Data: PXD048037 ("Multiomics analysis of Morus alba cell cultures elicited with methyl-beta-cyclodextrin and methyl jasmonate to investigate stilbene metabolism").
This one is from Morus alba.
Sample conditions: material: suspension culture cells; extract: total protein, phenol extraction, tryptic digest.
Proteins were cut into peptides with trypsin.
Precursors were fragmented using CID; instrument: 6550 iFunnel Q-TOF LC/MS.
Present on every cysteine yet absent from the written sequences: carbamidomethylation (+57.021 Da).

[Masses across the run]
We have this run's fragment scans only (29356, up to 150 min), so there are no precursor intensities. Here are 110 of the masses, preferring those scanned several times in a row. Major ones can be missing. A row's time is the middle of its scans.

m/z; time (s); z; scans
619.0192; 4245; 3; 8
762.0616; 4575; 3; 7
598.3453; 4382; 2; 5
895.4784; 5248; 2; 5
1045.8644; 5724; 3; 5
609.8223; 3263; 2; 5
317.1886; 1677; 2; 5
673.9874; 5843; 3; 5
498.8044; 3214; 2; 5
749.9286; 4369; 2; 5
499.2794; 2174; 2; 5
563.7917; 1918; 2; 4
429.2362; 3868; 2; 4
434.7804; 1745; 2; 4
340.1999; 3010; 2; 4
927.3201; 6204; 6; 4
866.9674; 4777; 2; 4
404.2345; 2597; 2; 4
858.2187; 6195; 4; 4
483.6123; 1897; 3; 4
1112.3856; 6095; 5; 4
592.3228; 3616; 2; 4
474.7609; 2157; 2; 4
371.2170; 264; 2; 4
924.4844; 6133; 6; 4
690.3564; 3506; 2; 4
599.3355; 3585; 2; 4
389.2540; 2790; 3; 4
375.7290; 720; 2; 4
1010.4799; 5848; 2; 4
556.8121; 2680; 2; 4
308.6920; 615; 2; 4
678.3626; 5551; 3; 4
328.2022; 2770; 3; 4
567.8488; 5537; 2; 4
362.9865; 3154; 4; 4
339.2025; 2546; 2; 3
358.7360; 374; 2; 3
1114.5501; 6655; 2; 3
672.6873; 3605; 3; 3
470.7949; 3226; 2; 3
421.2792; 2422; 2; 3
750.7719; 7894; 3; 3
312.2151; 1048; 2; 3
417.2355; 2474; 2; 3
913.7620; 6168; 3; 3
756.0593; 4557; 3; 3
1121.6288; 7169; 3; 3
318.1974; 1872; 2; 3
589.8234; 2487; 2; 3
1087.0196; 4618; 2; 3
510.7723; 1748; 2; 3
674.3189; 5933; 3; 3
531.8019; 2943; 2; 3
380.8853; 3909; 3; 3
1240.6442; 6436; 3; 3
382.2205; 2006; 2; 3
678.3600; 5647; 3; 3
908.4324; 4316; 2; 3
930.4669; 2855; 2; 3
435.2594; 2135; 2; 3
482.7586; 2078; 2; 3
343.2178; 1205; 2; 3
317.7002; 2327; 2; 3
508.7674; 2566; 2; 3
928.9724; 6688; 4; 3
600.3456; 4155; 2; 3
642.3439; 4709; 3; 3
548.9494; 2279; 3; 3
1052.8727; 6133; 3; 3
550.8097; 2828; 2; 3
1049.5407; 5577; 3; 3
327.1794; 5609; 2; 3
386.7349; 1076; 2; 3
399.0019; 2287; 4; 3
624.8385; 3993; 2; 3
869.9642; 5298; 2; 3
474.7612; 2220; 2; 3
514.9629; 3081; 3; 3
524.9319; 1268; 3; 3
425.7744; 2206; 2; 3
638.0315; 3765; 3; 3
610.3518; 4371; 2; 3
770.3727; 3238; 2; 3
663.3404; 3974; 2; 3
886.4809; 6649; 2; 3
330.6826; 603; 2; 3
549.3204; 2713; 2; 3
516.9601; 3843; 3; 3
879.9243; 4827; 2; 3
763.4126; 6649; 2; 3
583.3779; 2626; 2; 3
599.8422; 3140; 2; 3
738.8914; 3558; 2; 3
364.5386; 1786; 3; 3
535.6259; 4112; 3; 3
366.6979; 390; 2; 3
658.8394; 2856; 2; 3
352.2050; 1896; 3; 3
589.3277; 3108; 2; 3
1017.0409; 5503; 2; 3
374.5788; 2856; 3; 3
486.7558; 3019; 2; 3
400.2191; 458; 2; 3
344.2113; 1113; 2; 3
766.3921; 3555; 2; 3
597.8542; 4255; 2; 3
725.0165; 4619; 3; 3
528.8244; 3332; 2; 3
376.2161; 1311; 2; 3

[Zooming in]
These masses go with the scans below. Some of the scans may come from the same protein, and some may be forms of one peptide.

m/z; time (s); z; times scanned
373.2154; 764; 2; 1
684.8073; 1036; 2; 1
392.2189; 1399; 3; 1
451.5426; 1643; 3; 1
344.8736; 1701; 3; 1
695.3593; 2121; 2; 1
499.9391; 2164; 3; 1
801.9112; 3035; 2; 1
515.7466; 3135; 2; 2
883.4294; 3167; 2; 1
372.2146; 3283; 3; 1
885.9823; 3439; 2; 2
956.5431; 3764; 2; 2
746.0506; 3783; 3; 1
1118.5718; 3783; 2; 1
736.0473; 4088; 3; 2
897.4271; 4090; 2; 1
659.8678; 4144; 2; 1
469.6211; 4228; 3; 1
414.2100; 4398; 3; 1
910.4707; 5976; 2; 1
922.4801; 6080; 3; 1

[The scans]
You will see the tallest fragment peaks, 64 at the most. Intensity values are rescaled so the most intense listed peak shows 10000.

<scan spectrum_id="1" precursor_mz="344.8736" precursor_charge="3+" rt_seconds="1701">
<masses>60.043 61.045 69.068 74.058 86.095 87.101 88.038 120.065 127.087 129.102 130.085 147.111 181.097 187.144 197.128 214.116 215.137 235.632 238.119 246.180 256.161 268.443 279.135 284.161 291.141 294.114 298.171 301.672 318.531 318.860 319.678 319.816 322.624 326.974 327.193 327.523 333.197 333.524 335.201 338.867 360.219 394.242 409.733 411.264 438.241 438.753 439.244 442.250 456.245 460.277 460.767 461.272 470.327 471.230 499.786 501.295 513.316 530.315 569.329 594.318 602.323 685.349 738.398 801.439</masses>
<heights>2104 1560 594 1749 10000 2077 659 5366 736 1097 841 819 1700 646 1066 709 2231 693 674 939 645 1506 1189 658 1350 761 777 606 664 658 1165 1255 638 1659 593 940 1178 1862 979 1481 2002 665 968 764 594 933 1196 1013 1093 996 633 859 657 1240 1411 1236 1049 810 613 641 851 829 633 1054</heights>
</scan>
Rank 1: ITLSSK[+43.0058]NVK 0.90
Assignments: 60.043: imm S | 74.058: y1^2+ | 86.095: imm L/I | 130.085: y1-17 | 147.111: y1 | 187.144: a2 | 197.128: b2-18 | 215.137: b2 | 246.180: y2 | 338.867: p-18^3+ | 360.219: y3 | 409.733: y7^2+ | 801.439: y7-17

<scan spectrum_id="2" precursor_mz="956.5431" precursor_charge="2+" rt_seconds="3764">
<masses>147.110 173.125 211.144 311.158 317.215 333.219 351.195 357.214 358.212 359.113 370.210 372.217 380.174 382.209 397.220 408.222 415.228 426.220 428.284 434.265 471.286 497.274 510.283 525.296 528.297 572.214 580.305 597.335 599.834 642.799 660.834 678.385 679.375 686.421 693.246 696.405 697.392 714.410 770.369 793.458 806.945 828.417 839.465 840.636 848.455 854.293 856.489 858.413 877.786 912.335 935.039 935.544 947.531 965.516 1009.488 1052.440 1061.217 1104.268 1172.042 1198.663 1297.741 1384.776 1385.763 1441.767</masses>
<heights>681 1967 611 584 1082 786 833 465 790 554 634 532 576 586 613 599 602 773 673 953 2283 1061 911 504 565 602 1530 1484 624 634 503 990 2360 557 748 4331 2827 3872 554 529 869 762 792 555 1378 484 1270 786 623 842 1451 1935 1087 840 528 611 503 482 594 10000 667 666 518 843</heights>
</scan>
Rank 1: unknown

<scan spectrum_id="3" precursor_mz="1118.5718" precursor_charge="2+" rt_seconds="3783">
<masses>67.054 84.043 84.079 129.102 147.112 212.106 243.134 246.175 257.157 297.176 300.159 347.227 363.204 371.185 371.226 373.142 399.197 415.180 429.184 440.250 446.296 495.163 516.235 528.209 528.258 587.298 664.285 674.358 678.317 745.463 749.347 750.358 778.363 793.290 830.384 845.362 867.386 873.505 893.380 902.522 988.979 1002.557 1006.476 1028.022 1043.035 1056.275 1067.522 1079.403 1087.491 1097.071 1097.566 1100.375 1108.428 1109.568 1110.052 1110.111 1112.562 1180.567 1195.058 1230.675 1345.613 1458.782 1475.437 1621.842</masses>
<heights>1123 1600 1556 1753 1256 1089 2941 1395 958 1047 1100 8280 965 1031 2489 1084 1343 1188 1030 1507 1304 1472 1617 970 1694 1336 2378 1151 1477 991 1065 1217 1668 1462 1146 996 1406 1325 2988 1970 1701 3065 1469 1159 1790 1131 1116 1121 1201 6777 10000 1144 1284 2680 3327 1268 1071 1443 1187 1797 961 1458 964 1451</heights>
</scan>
Rank 1: LEGVESYDIDIEQQK[+43.0058]VTVK 0.90
Assignments: 84.043: imm E-18 | 129.102: y1-18 | 147.112: y1 | 243.134: b2 | 300.159: b3 | 347.227: y3 | 415.180: int EGVE | 446.296: y4 | 528.258: b5 | 745.463: y6 | 778.363: b7 | 873.505: y7 | 893.380: b8 | 988.979: y17-17^2+ | 1002.557: y8 | 1006.476: b9 | 1109.568: p-18^2+ | 1110.052: p-17^2+ | 1230.675: y10 | 1345.613: b12-18 | 1458.782: y12 | 1621.842: y13

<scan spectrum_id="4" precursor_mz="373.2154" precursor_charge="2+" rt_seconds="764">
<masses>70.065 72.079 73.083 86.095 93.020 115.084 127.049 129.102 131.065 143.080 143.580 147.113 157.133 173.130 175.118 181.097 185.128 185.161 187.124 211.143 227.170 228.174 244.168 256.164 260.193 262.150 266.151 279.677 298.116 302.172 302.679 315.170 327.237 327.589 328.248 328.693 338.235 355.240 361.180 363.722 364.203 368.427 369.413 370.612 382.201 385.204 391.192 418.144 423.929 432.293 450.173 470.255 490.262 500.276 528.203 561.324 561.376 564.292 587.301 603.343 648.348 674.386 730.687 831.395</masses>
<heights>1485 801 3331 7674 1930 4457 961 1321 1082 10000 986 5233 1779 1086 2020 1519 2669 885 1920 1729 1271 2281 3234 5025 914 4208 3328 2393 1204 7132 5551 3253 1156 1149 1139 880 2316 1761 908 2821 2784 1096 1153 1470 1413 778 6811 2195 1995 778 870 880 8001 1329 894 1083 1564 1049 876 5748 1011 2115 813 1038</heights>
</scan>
Rank 1: AALVESR 0.99
Assignments: 72.079: imm V | 86.095: imm L/I | 143.080: b2 | 157.133: int AL-28 | 175.118: y1 | 185.128: int AL | 228.174: a3 | 256.164: b3 | 262.150: y2 | 302.172: y5^2+ | 328.693: y6-18^2+ | 364.203: p-18^2+ | 391.192: y3 | 490.262: y4 | 603.343: y5 | 674.386: y6

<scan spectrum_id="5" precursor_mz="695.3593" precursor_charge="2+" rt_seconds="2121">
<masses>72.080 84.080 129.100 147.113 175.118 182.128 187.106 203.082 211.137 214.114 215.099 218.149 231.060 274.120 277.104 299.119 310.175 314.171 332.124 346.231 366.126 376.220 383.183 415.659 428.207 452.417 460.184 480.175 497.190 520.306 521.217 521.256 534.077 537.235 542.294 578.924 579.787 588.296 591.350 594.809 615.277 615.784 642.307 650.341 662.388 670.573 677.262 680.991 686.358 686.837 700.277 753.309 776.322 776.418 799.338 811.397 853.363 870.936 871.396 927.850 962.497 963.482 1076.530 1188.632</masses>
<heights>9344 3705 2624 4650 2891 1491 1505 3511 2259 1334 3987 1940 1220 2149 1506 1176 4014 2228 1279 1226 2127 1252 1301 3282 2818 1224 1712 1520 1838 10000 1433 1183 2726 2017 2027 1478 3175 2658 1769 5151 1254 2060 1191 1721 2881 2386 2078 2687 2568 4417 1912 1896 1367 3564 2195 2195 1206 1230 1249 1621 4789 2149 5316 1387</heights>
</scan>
Rank 1: VDVNGENAAPIYK 0.90
Assignments: 72.080: imm V | 84.080: imm K-17 | 129.100: y1-18 | 147.113: y1 | 187.106: a2 | 215.099: b2 | 310.175: y2 | 314.171: b3 | 428.207: b4 | 520.306: y4 | 579.787: y11-17^2+ | 588.296: y11^2+ | 591.350: y5 | 662.388: y6 | 686.358: p-18^2+ | 686.837: p-17^2+ | 776.418: y7 | 799.338: b8 | 853.363: b9-17 | 962.497: y9 | 1076.530: y10

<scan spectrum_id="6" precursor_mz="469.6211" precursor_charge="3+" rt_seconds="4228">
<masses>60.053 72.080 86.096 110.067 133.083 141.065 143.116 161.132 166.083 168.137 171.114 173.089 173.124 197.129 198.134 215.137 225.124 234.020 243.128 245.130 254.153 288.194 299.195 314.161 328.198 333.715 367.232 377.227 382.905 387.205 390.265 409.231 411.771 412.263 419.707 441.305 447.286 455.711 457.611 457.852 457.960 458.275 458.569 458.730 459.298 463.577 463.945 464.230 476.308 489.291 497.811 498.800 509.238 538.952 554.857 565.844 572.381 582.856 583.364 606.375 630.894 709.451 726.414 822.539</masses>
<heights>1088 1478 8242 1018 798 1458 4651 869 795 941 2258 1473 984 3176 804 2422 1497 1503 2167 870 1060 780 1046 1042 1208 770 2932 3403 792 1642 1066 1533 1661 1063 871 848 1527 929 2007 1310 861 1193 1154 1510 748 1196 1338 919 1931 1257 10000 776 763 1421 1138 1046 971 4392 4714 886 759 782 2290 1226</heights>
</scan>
Rank 1: ELGITALHIK[+43.0058]LR 0.85
Assignments: 86.096: imm L/I | 215.137: a2 | 225.124: b2-18 | 409.231: b8-18^2+ | 411.771: y6^2+ | 447.286: y7^2+ | 459.298: y3 | 463.945: p-17^3+ | 489.291: y8-17^2+ | 497.811: y8^2+ | 572.381: y4 | 582.856: y10^2+ | 630.894: y11-17^2+ | 709.451: y5 | 822.539: y6

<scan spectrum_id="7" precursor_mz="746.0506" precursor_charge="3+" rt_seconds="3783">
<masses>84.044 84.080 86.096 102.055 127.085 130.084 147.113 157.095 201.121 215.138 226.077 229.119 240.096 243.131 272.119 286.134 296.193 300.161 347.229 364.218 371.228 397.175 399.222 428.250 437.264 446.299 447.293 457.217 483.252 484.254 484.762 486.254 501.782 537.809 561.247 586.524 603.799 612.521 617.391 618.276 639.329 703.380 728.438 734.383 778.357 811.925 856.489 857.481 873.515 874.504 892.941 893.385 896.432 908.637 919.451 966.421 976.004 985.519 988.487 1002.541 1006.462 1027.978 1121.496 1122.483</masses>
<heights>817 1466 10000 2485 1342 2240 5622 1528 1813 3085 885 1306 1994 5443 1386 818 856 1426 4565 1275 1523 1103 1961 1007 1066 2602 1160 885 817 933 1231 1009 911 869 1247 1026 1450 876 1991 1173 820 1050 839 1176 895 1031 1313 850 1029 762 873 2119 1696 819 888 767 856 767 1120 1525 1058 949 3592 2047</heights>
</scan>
The same neutral mass as scan 3, in a different charge state and at about the same time. The peaks in common include scan 3's b7, b8, b9, y1, y3, y4, y7 and y8.
Rank 1: LEGVESYDIDIEQQK[+43.0058]VTVK 0.90
Assignments: 84.044: imm E-18 | 84.080: imm K-17 | 86.096: imm L/I | 102.055: imm E | 130.084: y1-17 | 147.113: y1 | 157.095: int GV | 201.121: int VT | 215.138: a2 | 229.119: int VE | 243.131: b2 | 300.161: b3 | 347.229: y3 | 371.228: a4 | 399.222: b4 | 428.250: y7-18^2+ | 437.264: y7^2+ | 446.299: y4 | 501.782: y8^2+ | 617.391: y5 | 728.438: y6-17 | 778.357: b7 | 856.489: y7-17 | 873.515: y7 | 893.385: b8 | 919.451: y15^2+ | 985.519: y8-17 | 988.487: y17-18^2+ | 1002.541: y8 | 1006.462: b9 | 1121.496: b10

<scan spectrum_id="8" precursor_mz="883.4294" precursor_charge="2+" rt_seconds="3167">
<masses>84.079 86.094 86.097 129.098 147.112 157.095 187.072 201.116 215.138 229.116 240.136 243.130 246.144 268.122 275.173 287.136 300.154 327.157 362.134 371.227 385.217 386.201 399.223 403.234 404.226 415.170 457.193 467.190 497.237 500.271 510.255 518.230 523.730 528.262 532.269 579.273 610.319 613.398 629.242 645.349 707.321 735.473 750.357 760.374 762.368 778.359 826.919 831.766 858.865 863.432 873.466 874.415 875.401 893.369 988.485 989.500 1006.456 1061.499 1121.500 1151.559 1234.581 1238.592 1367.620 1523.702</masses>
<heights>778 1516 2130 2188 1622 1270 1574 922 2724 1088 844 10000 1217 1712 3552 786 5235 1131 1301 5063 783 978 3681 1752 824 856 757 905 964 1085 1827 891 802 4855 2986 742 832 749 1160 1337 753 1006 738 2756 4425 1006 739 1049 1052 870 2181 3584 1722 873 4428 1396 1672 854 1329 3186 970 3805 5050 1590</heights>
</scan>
Relative to scan 3, this peptide measures about 470.28 Da lighter. Shared peaks include scan 3's b2, b3, b5, b7, b9 and y1. Moved by the same mass: scan 3's y6 to 275.173 (y2 here), y8 to 532.269 (y4 here), y10 to 760.374 (y6 here), y12 to 988.485 (y8 here), y13 to 1151.559 (y9 here).
Rank 1: LEGVESYDIDIEQQK 0.99
Assignments: 86.097: imm L/I | 147.112: y1 | 187.072: int EG | 215.138: a2 | 229.116: int VE | 243.130: b2 | 275.173: y2 | 300.154: b3 | 371.227: a4 | 385.217: y3-18 | 386.201: y3-17 | 399.223: b4 | 403.234: y3 | 500.271: a5 | 510.255: b5-18 | 528.262: b5 | 532.269: y4 | 645.349: y5 | 760.374: y6 | 762.368: y13^2+ | 778.359: b7 | 873.466: y7 | 874.415: p-18^2+ | 988.485: y8 | 1006.456: b9 | 1121.500: b10 | 1151.559: y9 | 1234.581: b11 | 1238.592: y10 | 1367.620: y11 | 1523.702: y13

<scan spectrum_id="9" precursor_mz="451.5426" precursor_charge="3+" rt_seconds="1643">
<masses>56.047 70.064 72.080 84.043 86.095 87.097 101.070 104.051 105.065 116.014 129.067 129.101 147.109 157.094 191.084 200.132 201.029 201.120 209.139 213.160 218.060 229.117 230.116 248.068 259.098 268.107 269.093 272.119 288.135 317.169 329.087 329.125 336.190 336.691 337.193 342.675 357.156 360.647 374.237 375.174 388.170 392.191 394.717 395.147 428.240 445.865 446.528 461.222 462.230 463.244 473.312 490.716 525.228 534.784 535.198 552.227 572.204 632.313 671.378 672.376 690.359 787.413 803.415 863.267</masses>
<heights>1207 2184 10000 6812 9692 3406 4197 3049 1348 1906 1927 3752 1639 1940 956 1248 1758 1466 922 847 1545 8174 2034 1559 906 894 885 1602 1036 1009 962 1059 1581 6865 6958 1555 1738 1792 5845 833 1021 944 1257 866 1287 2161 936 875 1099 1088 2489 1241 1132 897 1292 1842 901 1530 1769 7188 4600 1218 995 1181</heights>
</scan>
Rank 1: VGMSCQGCVGAVK 0.99
Assignments: 72.080: imm V | 84.043: imm Q-17 | 101.070: imm Q | 104.051: imm M | 129.101: a2 | 157.094: b2 | 288.135: b3 | 317.169: y6^2+ | 357.156: b4-18 | 374.237: y4 | 375.174: b4 | 445.865: p-17^3+ | 473.312: y5 | 535.198: b5 | 690.359: y7 | 863.267: b8-17

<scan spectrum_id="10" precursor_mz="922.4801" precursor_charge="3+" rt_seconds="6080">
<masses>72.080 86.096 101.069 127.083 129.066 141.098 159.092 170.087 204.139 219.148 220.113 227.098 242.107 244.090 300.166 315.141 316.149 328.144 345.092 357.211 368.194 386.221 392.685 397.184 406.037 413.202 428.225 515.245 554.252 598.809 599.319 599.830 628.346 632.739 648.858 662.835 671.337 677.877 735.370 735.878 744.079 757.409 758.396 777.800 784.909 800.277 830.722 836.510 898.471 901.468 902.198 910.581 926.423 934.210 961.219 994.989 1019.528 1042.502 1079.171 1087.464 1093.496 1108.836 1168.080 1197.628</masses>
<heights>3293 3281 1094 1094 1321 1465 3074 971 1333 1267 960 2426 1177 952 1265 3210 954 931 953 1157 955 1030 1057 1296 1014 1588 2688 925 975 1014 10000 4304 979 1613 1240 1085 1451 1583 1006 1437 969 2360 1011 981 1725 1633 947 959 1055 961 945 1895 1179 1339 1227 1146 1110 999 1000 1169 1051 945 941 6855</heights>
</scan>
Rank 1: GAASVEGVEAK[+43.0058]LWQVPETLPDEVLGK 0.40
Assignments: 72.080: imm V | 86.096: imm L/I | 101.069: a2 | 129.066: b2 | 159.092: imm W | 316.149: int SVE | 368.194: b5-18 | 515.245: b6 | 554.252: b7-18 | 599.319: y11^2+ | 648.858: y12^2+ | 662.835: b13-17^2+ | 671.337: b8 | 735.370: b14^2+ | 735.878: b14^2+ 13C | 757.409: y7 | 784.909: b15^2+ | 1042.502: b11 | 1197.628: y11

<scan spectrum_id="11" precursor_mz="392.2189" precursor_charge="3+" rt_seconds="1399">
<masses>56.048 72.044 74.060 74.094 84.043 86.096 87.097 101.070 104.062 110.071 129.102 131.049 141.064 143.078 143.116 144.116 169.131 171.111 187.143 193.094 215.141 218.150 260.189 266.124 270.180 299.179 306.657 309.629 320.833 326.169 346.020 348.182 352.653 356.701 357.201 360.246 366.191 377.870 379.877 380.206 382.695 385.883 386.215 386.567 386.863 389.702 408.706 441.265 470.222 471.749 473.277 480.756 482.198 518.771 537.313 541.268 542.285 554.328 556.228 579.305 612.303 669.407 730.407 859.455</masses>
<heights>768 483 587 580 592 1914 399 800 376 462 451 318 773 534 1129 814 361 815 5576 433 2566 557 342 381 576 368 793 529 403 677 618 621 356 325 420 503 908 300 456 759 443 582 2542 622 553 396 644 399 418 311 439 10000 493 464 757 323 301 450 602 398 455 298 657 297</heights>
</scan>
Rank 1: TLTEEALNRK 0.80
Assignments: 74.060: y1^2+ | 84.043: imm E-18 | 86.096: imm L/I | 129.102: y1-18 | 187.143: a2 | 215.141: b2 | 356.701: y6-18^2+ | 357.201: y6-17^2+ | 386.215: p-18^3+ | 471.749: y8-18^2+ | 480.756: y8^2+ | 730.407: y6 | 859.455: y7

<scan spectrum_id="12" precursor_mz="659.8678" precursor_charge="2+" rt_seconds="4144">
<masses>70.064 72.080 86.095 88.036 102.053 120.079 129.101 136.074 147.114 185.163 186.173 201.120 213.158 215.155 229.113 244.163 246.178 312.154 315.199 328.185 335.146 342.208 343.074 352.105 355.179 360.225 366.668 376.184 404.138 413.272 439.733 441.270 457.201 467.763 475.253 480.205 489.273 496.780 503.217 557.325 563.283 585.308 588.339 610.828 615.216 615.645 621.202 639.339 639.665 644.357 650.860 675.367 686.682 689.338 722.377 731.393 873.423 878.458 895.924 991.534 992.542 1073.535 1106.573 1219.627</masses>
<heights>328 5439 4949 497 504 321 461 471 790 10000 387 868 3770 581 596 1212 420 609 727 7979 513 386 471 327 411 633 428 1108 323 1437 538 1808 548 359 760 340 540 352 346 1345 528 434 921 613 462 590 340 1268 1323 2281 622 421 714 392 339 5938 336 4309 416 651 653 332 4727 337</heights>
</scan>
Rank 1: VIDLFSSPDVVK 0.99
Assignments: 70.064: imm P | 72.080: imm V | 86.095: imm L/I | 120.079: imm F | 129.101: y1-18 | 147.114: y1 | 185.163: a2 | 213.158: b2 | 246.178: y2 | 312.154: int PDV | 328.185: b3 | 376.184: int DLF | 413.272: a4 | 439.733: y8^2+ | 441.270: b4 | 557.325: y5 | 588.339: b5 | 644.357: y6 | 650.860: p-18^2+ | 675.367: b6 | 731.393: y7 | 878.458: y8 | 991.534: y9 | 992.542: y9 13C | 1073.535: b10 | 1106.573: y10

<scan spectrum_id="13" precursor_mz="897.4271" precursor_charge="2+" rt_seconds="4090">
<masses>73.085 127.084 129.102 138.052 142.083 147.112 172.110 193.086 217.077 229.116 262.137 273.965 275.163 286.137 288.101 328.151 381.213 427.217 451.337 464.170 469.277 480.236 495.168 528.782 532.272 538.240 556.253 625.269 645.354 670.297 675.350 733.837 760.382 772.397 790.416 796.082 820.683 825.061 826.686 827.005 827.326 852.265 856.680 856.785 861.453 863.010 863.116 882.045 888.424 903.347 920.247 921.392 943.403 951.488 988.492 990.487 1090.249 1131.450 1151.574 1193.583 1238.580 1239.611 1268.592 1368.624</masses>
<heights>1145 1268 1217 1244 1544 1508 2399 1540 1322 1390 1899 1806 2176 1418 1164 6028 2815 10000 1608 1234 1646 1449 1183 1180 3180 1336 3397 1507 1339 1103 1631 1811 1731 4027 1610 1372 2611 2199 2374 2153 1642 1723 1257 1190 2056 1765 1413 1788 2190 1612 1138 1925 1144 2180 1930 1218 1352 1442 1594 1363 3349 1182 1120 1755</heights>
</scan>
Relative to scan 8, this peptide measures about 28.00 Da heavier. Shared peaks include that scan's y1, y4, y5, y6, y8 and y10. Moved by the same mass: scan 8's b3 to 328.151, b4 to 427.217, b5 to 556.253.
Rank 1: [+27.9949]-LEGVESYDIDIEQQK 0.90
Assignments: 129.102: y1-18 | 147.112: y1 | 286.137: int EGV | 328.151: b3 | 427.217: b4 | 495.168: int ESYD | 532.272: y4 | 538.240: b5-18 | 556.253: b5 | 645.354: y5 | 760.382: y6 | 888.424: p-18^2+ | 921.392: b8 | 988.492: y8 | 1238.580: y10

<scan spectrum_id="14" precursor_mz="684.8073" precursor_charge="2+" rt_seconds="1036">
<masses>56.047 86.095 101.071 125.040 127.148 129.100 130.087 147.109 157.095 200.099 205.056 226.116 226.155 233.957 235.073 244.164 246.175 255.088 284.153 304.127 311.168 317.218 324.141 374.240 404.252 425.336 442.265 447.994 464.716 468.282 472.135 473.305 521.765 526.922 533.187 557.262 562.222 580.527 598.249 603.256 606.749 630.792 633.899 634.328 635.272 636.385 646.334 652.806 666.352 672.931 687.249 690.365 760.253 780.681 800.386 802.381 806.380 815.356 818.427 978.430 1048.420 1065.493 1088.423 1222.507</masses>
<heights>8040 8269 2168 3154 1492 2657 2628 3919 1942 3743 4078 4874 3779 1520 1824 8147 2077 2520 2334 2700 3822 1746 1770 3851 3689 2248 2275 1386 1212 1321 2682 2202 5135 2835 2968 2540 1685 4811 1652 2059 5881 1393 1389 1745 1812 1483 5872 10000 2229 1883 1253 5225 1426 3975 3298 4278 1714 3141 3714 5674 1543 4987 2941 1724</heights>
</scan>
Compared with scan 9, this peptide measures about 15.99 Da heavier. Shared peaks include that scan's b2, y4, y5 and y7. Shifted by that mass: that scan's b3 to 304.127.
Rank 1: VGM[+15.9949]SCQGCVGAVK 0.99
Assignments: 101.071: imm Q | 129.100: a2 | 130.087: y1-17 | 157.095: b2 | 304.127: b3 | 317.218: y3 | 374.240: y4 | 473.305: y5 | 533.187: b5-18 | 598.249: y11-17^2+ | 635.272: y12^2+ | 652.806: p-64^2+ | 690.365: y7 | 818.427: y8 | 1065.493: y10 | 1222.507: b12

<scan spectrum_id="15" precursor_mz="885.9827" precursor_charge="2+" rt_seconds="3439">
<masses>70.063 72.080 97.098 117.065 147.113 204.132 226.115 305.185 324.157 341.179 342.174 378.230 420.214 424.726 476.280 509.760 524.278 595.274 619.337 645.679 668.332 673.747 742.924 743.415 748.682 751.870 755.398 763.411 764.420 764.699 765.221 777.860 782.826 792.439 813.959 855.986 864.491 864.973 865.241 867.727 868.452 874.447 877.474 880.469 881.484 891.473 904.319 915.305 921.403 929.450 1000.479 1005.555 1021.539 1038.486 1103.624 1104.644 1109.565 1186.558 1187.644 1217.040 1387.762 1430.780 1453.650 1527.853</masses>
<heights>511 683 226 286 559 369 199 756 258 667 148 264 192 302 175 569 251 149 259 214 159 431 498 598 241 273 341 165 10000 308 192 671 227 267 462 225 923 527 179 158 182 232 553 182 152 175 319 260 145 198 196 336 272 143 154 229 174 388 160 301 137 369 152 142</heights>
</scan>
Rank 1: GSVPPETVLQTVSK[+43.0058]TGK 0.85
Assignments: 70.063: imm P | 72.080: imm V | 117.065: a2 | 147.113: y1 | 204.132: y2 | 226.115: b3-18 | 305.185: y3 | 341.179: b4 | 476.280: y4 | 668.332: b7 | 764.420: y14^2+ | 813.959: y15^2+ | 874.447: y8-17 | 877.474: p-17^2+ | 880.469: b9 | 891.473: y8 | 1103.624: y10 | 1109.565: b11 | 1187.644: y11-17 | 1430.780: y13 | 1527.853: y14

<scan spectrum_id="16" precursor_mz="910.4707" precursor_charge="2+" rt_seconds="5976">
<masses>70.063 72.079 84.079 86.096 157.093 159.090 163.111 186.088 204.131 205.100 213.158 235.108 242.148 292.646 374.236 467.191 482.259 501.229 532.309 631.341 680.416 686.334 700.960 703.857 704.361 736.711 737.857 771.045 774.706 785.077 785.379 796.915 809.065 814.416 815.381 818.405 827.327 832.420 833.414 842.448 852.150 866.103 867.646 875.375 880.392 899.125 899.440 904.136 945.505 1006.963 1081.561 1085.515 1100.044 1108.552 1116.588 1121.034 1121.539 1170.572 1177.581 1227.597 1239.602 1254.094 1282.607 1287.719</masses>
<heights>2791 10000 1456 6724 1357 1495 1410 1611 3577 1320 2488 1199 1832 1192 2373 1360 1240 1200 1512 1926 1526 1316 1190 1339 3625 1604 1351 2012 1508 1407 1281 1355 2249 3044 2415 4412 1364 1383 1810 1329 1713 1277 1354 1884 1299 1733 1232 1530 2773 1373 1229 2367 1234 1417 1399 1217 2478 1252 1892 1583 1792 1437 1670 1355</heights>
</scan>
Rank 1: no peptide assigned

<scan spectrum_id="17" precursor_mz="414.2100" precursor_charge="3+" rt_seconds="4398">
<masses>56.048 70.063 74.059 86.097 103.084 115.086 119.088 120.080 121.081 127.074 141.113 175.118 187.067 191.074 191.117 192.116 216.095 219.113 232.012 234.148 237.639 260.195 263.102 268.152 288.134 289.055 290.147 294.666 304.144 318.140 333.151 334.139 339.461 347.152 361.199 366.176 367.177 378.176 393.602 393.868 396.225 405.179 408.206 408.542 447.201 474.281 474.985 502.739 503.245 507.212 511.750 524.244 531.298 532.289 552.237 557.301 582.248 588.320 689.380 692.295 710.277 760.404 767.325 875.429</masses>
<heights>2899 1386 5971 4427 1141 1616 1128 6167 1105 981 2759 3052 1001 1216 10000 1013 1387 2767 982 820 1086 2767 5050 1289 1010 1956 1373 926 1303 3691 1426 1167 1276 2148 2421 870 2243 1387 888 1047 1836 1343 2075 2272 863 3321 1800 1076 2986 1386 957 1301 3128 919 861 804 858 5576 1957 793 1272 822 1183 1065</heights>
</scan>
Rank 1: AFFDATGGLWR 0.99
Assignments: 74.059: imm T | 86.097: imm L/I | 120.080: imm F | 175.118: y1 | 191.117: a2 | 216.095: int TGG | 219.113: b2 | 237.639: y3^2+ | 263.102: int FD | 294.666: y5^2+ | 334.139: int FDA | 361.199: y2 | 366.176: b3 | 408.206: p-18^3+ | 408.542: p-18^3+ 13C | 474.281: y3 | 502.739: y9-18^2+ | 503.245: y9-17^2+ | 511.750: y9^2+ | 524.244: a5 | 531.298: y4 | 552.237: b5 | 588.320: y5 | 689.380: y6 | 692.295: b7-18 | 760.404: y7 | 767.325: b8 | 875.429: y8

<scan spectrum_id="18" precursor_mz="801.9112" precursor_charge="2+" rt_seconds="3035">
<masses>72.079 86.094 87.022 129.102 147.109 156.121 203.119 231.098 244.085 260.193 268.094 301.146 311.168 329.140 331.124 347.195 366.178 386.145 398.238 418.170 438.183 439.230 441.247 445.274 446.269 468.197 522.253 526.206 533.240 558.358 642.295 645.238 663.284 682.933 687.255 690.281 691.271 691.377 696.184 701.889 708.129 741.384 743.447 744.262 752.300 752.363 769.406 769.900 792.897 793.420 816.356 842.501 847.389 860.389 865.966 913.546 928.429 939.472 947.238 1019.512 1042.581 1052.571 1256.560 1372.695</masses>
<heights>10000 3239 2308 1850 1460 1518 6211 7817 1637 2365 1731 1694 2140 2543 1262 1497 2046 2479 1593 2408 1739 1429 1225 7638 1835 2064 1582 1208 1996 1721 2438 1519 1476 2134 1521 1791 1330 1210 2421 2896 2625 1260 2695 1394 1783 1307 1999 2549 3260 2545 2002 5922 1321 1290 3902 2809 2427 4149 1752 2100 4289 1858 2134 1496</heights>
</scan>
Rank 1: VMSNEEAVNAIGQIK 0.99
Assignments: 72.079: imm V | 86.094: imm L/I | 129.102: y1-18 | 147.109: y1 | 203.119: a2 | 260.193: y2 | 331.124: int SNE | 398.238: int VNAI | 445.274: y4 | 558.358: y5 | 690.281: b6 | 743.447: y7 | 752.363: y14^2+ | 792.897: p-18^2+ | 842.501: y8 | 860.389: b8 | 913.546: y9 | 1042.581: y10 | 1372.695: y13

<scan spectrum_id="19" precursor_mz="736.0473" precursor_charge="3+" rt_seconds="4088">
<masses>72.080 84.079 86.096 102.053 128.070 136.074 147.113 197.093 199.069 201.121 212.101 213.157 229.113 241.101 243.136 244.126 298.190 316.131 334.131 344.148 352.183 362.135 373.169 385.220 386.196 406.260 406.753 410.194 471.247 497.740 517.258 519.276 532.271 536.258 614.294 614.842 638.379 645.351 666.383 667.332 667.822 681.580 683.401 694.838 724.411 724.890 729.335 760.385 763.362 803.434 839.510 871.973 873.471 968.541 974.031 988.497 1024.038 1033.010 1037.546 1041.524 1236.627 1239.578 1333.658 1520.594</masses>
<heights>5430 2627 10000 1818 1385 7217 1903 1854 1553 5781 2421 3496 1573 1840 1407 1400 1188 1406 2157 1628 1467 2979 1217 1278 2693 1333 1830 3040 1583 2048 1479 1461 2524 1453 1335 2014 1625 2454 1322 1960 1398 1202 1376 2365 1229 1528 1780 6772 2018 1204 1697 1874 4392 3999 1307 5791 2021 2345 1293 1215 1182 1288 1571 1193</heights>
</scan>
Rank 1: VLGK[+43.0058]LEGVESYDIDIEQQK 0.30; alternatively [+43.0058]-VLGKLEGVESYDIDIEQQK 0.15
The peaks do not settle the modification site.
Assignments, assuming the first: 72.080: imm V | 84.079: imm K-17 | 86.096: imm L/I | 102.053: imm E | 136.074: imm Y | 147.113: y1 | 213.157: b2 | 243.136: int LE | 373.169: int GVES | 385.220: y3-18 | 386.196: y3-17 | 471.247: int IDIE | 519.276: b10-18^2+ | 532.271: y4 | 645.351: y5 | 666.383: b6-17 | 667.332: b12^2+ | 683.401: b6 | 760.385: y6 | 839.510: b8 | 873.471: y7 | 968.541: b9 | 988.497: y8 | 1037.546: b10-18 | 1333.658: b12

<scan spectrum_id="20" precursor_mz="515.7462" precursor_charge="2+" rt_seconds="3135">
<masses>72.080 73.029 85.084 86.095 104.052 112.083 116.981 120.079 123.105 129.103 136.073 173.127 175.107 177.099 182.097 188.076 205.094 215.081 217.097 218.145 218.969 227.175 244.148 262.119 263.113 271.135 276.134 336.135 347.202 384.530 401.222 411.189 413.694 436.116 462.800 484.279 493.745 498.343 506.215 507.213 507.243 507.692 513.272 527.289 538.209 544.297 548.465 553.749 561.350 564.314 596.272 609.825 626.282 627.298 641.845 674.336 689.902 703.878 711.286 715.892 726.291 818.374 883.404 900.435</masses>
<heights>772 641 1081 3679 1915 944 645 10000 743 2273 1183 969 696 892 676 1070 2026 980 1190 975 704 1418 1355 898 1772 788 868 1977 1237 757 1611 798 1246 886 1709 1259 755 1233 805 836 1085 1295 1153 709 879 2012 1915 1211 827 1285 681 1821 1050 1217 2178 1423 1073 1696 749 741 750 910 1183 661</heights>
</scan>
Rank 1: FGMMAAQFK 0.98
Assignments: 104.052: imm M | 120.079: imm F | 177.099: a2 | 205.094: b2 | 271.135: int AAQ | 336.135: b3 | 413.694: y7^2+ | 538.209: b5 | 564.314: y5 | 883.404: y8

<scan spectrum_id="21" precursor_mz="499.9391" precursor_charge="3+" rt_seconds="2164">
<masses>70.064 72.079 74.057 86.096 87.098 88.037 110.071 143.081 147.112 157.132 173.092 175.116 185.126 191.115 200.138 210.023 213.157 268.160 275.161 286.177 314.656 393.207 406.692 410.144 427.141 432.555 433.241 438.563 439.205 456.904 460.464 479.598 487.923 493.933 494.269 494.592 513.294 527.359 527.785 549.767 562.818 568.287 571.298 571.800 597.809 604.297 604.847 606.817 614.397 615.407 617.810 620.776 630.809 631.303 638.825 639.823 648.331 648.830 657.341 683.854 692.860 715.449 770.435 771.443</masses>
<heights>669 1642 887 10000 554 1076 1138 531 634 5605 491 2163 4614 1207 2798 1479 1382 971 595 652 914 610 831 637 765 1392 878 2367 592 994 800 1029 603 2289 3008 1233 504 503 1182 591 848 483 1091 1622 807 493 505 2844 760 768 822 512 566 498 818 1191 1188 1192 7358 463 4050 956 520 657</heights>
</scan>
Rank 1: LATASSDHTINVIR 0.99
Assignments: 72.079: imm V | 86.096: imm L/I | 87.098: imm L/I 13C | 110.071: imm H | 157.132: a2 | 173.092: int AT | 175.116: y1 | 185.126: b2 | 213.157: int VI | 286.177: b3 | 438.563: y12^3+ | 493.933: p-18^3+ | 494.269: p-17^3+ | 527.785: y9^2+ | 571.298: y10^2+ | 597.809: y11-18^2+ | 606.817: y11^2+ | 614.397: y5 | 648.331: y12-18^2+ | 648.830: y12-17^2+ | 657.341: y12^2+ | 683.854: y13-18^2+ | 692.860: y13^2+ | 715.449: y6

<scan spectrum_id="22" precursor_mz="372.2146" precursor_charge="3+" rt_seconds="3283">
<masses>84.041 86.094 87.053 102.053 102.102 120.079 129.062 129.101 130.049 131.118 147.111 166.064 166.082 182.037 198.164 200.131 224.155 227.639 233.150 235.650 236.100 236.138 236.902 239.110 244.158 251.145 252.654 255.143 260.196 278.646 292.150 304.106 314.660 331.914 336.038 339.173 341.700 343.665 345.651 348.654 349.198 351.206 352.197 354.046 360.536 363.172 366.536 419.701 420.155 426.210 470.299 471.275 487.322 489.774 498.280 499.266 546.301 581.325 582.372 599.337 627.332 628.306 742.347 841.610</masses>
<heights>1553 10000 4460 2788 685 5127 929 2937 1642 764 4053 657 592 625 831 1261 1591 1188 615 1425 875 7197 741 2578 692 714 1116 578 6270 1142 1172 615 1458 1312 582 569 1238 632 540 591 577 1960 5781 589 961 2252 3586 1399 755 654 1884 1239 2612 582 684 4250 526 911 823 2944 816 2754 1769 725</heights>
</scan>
Rank 1: THLFENILK 0.99
Assignments: 86.094: imm L/I | 102.053: imm E | 120.079: imm F | 129.101: y1-18 | 147.111: y1 | 235.650: y4-17^2+ | 239.110: b2 | 260.196: y2 | 314.660: b5^2+ | 352.197: b3 | 363.172: b6-17^2+ | 366.536: p-17^3+ | 419.701: b7-17^2+ | 470.299: y4-17 | 487.322: y4 | 498.280: y8-18^2+ | 499.266: b4 | 599.337: y5-17 | 628.306: b5 | 742.347: b6

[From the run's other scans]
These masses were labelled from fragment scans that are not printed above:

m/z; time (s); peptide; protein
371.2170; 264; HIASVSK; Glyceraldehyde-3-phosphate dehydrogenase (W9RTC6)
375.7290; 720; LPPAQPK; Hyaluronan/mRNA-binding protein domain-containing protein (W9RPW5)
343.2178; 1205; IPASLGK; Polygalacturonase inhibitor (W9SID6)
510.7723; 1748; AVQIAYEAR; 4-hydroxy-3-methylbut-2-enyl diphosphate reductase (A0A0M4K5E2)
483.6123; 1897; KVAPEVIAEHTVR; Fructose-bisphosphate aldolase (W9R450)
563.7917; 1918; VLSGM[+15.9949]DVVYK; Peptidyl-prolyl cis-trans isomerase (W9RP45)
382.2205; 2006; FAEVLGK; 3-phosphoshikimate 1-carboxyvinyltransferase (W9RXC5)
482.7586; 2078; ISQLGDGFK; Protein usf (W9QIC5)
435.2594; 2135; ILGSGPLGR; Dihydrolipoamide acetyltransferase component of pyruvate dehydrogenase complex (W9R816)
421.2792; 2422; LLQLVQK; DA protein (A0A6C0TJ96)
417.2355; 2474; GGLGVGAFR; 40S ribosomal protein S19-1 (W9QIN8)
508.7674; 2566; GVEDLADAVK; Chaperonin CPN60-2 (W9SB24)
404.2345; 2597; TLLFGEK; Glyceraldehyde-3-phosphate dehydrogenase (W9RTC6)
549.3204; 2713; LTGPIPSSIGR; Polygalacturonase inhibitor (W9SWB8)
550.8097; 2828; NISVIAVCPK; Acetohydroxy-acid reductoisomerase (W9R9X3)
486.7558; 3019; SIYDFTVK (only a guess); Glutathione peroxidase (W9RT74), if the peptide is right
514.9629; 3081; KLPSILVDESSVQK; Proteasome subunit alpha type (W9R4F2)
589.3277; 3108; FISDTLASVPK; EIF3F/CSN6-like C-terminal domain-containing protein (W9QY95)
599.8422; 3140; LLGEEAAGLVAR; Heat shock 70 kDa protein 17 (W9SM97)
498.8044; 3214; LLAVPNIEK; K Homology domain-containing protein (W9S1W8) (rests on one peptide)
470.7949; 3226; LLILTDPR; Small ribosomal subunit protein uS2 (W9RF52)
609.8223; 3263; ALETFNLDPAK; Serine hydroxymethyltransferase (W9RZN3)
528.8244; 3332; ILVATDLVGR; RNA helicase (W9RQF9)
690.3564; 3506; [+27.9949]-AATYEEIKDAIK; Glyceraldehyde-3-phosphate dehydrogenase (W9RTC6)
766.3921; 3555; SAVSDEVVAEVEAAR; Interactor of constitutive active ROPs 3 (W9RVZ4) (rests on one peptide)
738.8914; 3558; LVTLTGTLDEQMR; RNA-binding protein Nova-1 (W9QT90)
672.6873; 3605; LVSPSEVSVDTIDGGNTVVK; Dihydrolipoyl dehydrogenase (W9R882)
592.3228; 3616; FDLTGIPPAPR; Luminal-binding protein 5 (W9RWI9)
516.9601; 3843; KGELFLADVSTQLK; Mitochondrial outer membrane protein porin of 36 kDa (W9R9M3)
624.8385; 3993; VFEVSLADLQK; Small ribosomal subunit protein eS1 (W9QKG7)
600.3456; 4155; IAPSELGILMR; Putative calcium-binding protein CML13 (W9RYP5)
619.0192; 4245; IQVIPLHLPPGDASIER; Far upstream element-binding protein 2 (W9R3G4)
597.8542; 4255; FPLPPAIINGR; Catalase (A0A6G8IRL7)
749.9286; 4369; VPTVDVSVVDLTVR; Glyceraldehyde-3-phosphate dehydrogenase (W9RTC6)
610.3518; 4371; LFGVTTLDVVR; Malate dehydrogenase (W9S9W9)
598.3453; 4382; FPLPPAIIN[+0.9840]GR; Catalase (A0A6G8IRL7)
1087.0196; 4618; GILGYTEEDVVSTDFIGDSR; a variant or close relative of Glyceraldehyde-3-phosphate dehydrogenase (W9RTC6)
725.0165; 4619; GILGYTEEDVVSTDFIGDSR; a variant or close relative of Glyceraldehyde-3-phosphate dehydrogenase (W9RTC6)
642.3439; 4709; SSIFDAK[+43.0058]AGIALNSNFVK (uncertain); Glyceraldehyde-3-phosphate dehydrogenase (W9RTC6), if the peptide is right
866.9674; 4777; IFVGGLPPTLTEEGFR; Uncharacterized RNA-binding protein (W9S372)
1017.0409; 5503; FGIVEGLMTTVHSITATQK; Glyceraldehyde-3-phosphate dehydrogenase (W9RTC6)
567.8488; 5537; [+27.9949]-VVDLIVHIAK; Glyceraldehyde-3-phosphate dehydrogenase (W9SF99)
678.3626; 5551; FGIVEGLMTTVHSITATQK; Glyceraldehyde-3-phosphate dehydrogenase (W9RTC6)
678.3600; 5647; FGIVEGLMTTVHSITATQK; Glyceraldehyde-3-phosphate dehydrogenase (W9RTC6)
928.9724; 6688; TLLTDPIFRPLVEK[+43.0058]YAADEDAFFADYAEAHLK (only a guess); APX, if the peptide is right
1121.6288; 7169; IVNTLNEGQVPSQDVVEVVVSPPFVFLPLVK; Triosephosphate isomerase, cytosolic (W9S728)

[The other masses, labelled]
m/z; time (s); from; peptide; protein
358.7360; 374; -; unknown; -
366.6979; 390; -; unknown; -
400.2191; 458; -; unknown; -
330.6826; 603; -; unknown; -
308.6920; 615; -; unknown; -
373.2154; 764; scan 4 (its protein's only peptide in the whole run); AALVESR; t-SNARE coiled-coil homology domain-containing protein (W9R3D5) (rests on one peptide)
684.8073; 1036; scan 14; VGM[+15.9949]SCQGCVGAVK; Copper transport protein ATOX1 (W9QGD7)
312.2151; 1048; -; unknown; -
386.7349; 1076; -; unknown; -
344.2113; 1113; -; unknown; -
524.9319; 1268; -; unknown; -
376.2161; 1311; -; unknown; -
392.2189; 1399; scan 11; TLTEEALNRK (uncertain); protein-serine/threonine phosphatase (W9SHZ4), if the peptide is right
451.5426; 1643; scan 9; VGMSCQGCVGAVK; Copper transport protein ATOX1 (W9QGD7)
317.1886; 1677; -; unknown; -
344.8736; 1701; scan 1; ITLSSK[+43.0058]NVK; 40S ribosomal protein S20-2 (W9RZK8)
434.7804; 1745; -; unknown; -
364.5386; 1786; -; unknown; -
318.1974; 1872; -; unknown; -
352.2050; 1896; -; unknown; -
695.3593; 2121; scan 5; VDVNGENAAPIYK; Glutathione peroxidase (W9QH65)
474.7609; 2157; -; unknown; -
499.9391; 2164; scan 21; LATASSDHTINVIR; Protein SEC13-like protein (W9R6B1)
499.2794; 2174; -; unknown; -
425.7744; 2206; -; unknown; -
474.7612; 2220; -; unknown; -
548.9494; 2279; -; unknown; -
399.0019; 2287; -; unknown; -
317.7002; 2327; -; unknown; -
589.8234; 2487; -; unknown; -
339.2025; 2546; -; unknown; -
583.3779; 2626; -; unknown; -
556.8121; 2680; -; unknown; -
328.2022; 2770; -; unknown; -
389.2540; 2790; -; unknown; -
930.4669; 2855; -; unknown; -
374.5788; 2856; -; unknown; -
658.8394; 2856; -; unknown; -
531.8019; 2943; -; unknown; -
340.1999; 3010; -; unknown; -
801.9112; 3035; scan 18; VMSNEEAVNAIGQIK; protein-serine/threonine phosphatase (W9SHZ4)
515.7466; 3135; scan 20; FGMMAAQFK; NAD(P)H dehydrogenase (quinone) (W9S6S3)
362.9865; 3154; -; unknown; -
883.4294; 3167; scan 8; LEGVESYDIDIEQQK; Copper transport protein ATOX1 (W9QGD7)
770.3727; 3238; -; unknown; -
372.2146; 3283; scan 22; THLFENILK; protein-serine/threonine phosphatase (W9SHZ4)
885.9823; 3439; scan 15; GSVPPETVLQTVSK[+43.0058]TGK; Copper transport protein ATOX1 (W9QGD7)
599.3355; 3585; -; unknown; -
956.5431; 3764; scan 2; unknown; -
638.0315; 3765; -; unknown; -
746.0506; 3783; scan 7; LEGVESYDIDIEQQK[+43.0058]VTVK; Copper transport protein ATOX1 (W9QGD7)
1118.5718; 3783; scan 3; LEGVESYDIDIEQQK[+43.0058]VTVK; Copper transport protein ATOX1 (W9QGD7)
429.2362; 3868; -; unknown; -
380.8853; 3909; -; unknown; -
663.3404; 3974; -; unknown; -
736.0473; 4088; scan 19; VLGK[+43.0058]LEGVESYDIDIEQQK (only a guess); Copper transport protein ATOX1 (W9QGD7), if the peptide is right
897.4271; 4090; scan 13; [+27.9949]-LEGVESYDIDIEQQK; Copper transport protein ATOX1 (W9QGD7)
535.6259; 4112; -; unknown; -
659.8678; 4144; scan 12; VIDLFSSPDVVK; 40S ribosomal protein S20-2 (W9RZK8)
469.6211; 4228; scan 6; ELGITALHIK[+43.0058]LR; 40S ribosomal protein S14-3 (W9S6T6)
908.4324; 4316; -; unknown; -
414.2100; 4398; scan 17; AFFDATGGLWR; NAD(P)H dehydrogenase (quinone) (W9S6S3)
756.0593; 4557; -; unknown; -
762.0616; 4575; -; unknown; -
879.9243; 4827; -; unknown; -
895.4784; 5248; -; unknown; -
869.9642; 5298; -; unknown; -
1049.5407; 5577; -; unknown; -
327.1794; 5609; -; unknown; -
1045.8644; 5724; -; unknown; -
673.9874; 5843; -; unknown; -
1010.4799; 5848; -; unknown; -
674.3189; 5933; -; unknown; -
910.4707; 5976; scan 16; unknown; -
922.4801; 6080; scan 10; GAASVEGVEAK[+43.0058]LWQVPETLPDEVLGK (only a guess); NAD(P)H dehydrogenase (quinone) (W9S6S3), if the peptide is right
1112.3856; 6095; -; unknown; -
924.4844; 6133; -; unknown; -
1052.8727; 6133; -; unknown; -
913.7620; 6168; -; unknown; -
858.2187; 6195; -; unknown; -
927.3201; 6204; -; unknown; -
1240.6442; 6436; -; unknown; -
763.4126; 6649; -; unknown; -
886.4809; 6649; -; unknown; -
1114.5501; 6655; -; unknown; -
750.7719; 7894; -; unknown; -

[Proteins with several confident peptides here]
- Scans 1 and 12: 2 peptides of 40S ribosomal protein S20-2 (L484_014113, W9RZK8, Morus notabilis). These scans cover residues 25-33 and 91-102 of its 122 residues.
- Scans 3, 7, 8, 9, 13, 14 and 15: 4 peptides of Copper transport protein ATOX1 (L484_018316, W9QGD7, Morus notabilis). These scans cover residues 9-21 and 27-62 of its 106 residues. Scan 19 may belong here too.
- Scans 17 and 20: 2 peptides of NAD(P)H dehydrogenase (quinone) (L484_004996, W9S6S3, Morus notabilis). These scans cover residues 71-90 of its 192 residues. Scan 10 may belong here too.
- Scans 18 and 22: 2 peptides of protein-serine/threonine phosphatase (L484_009608, W9SHZ4, Morus notabilis). These scans cover residues 85-93 and 239-253 of its 323 residues. Scan 11 may belong here too.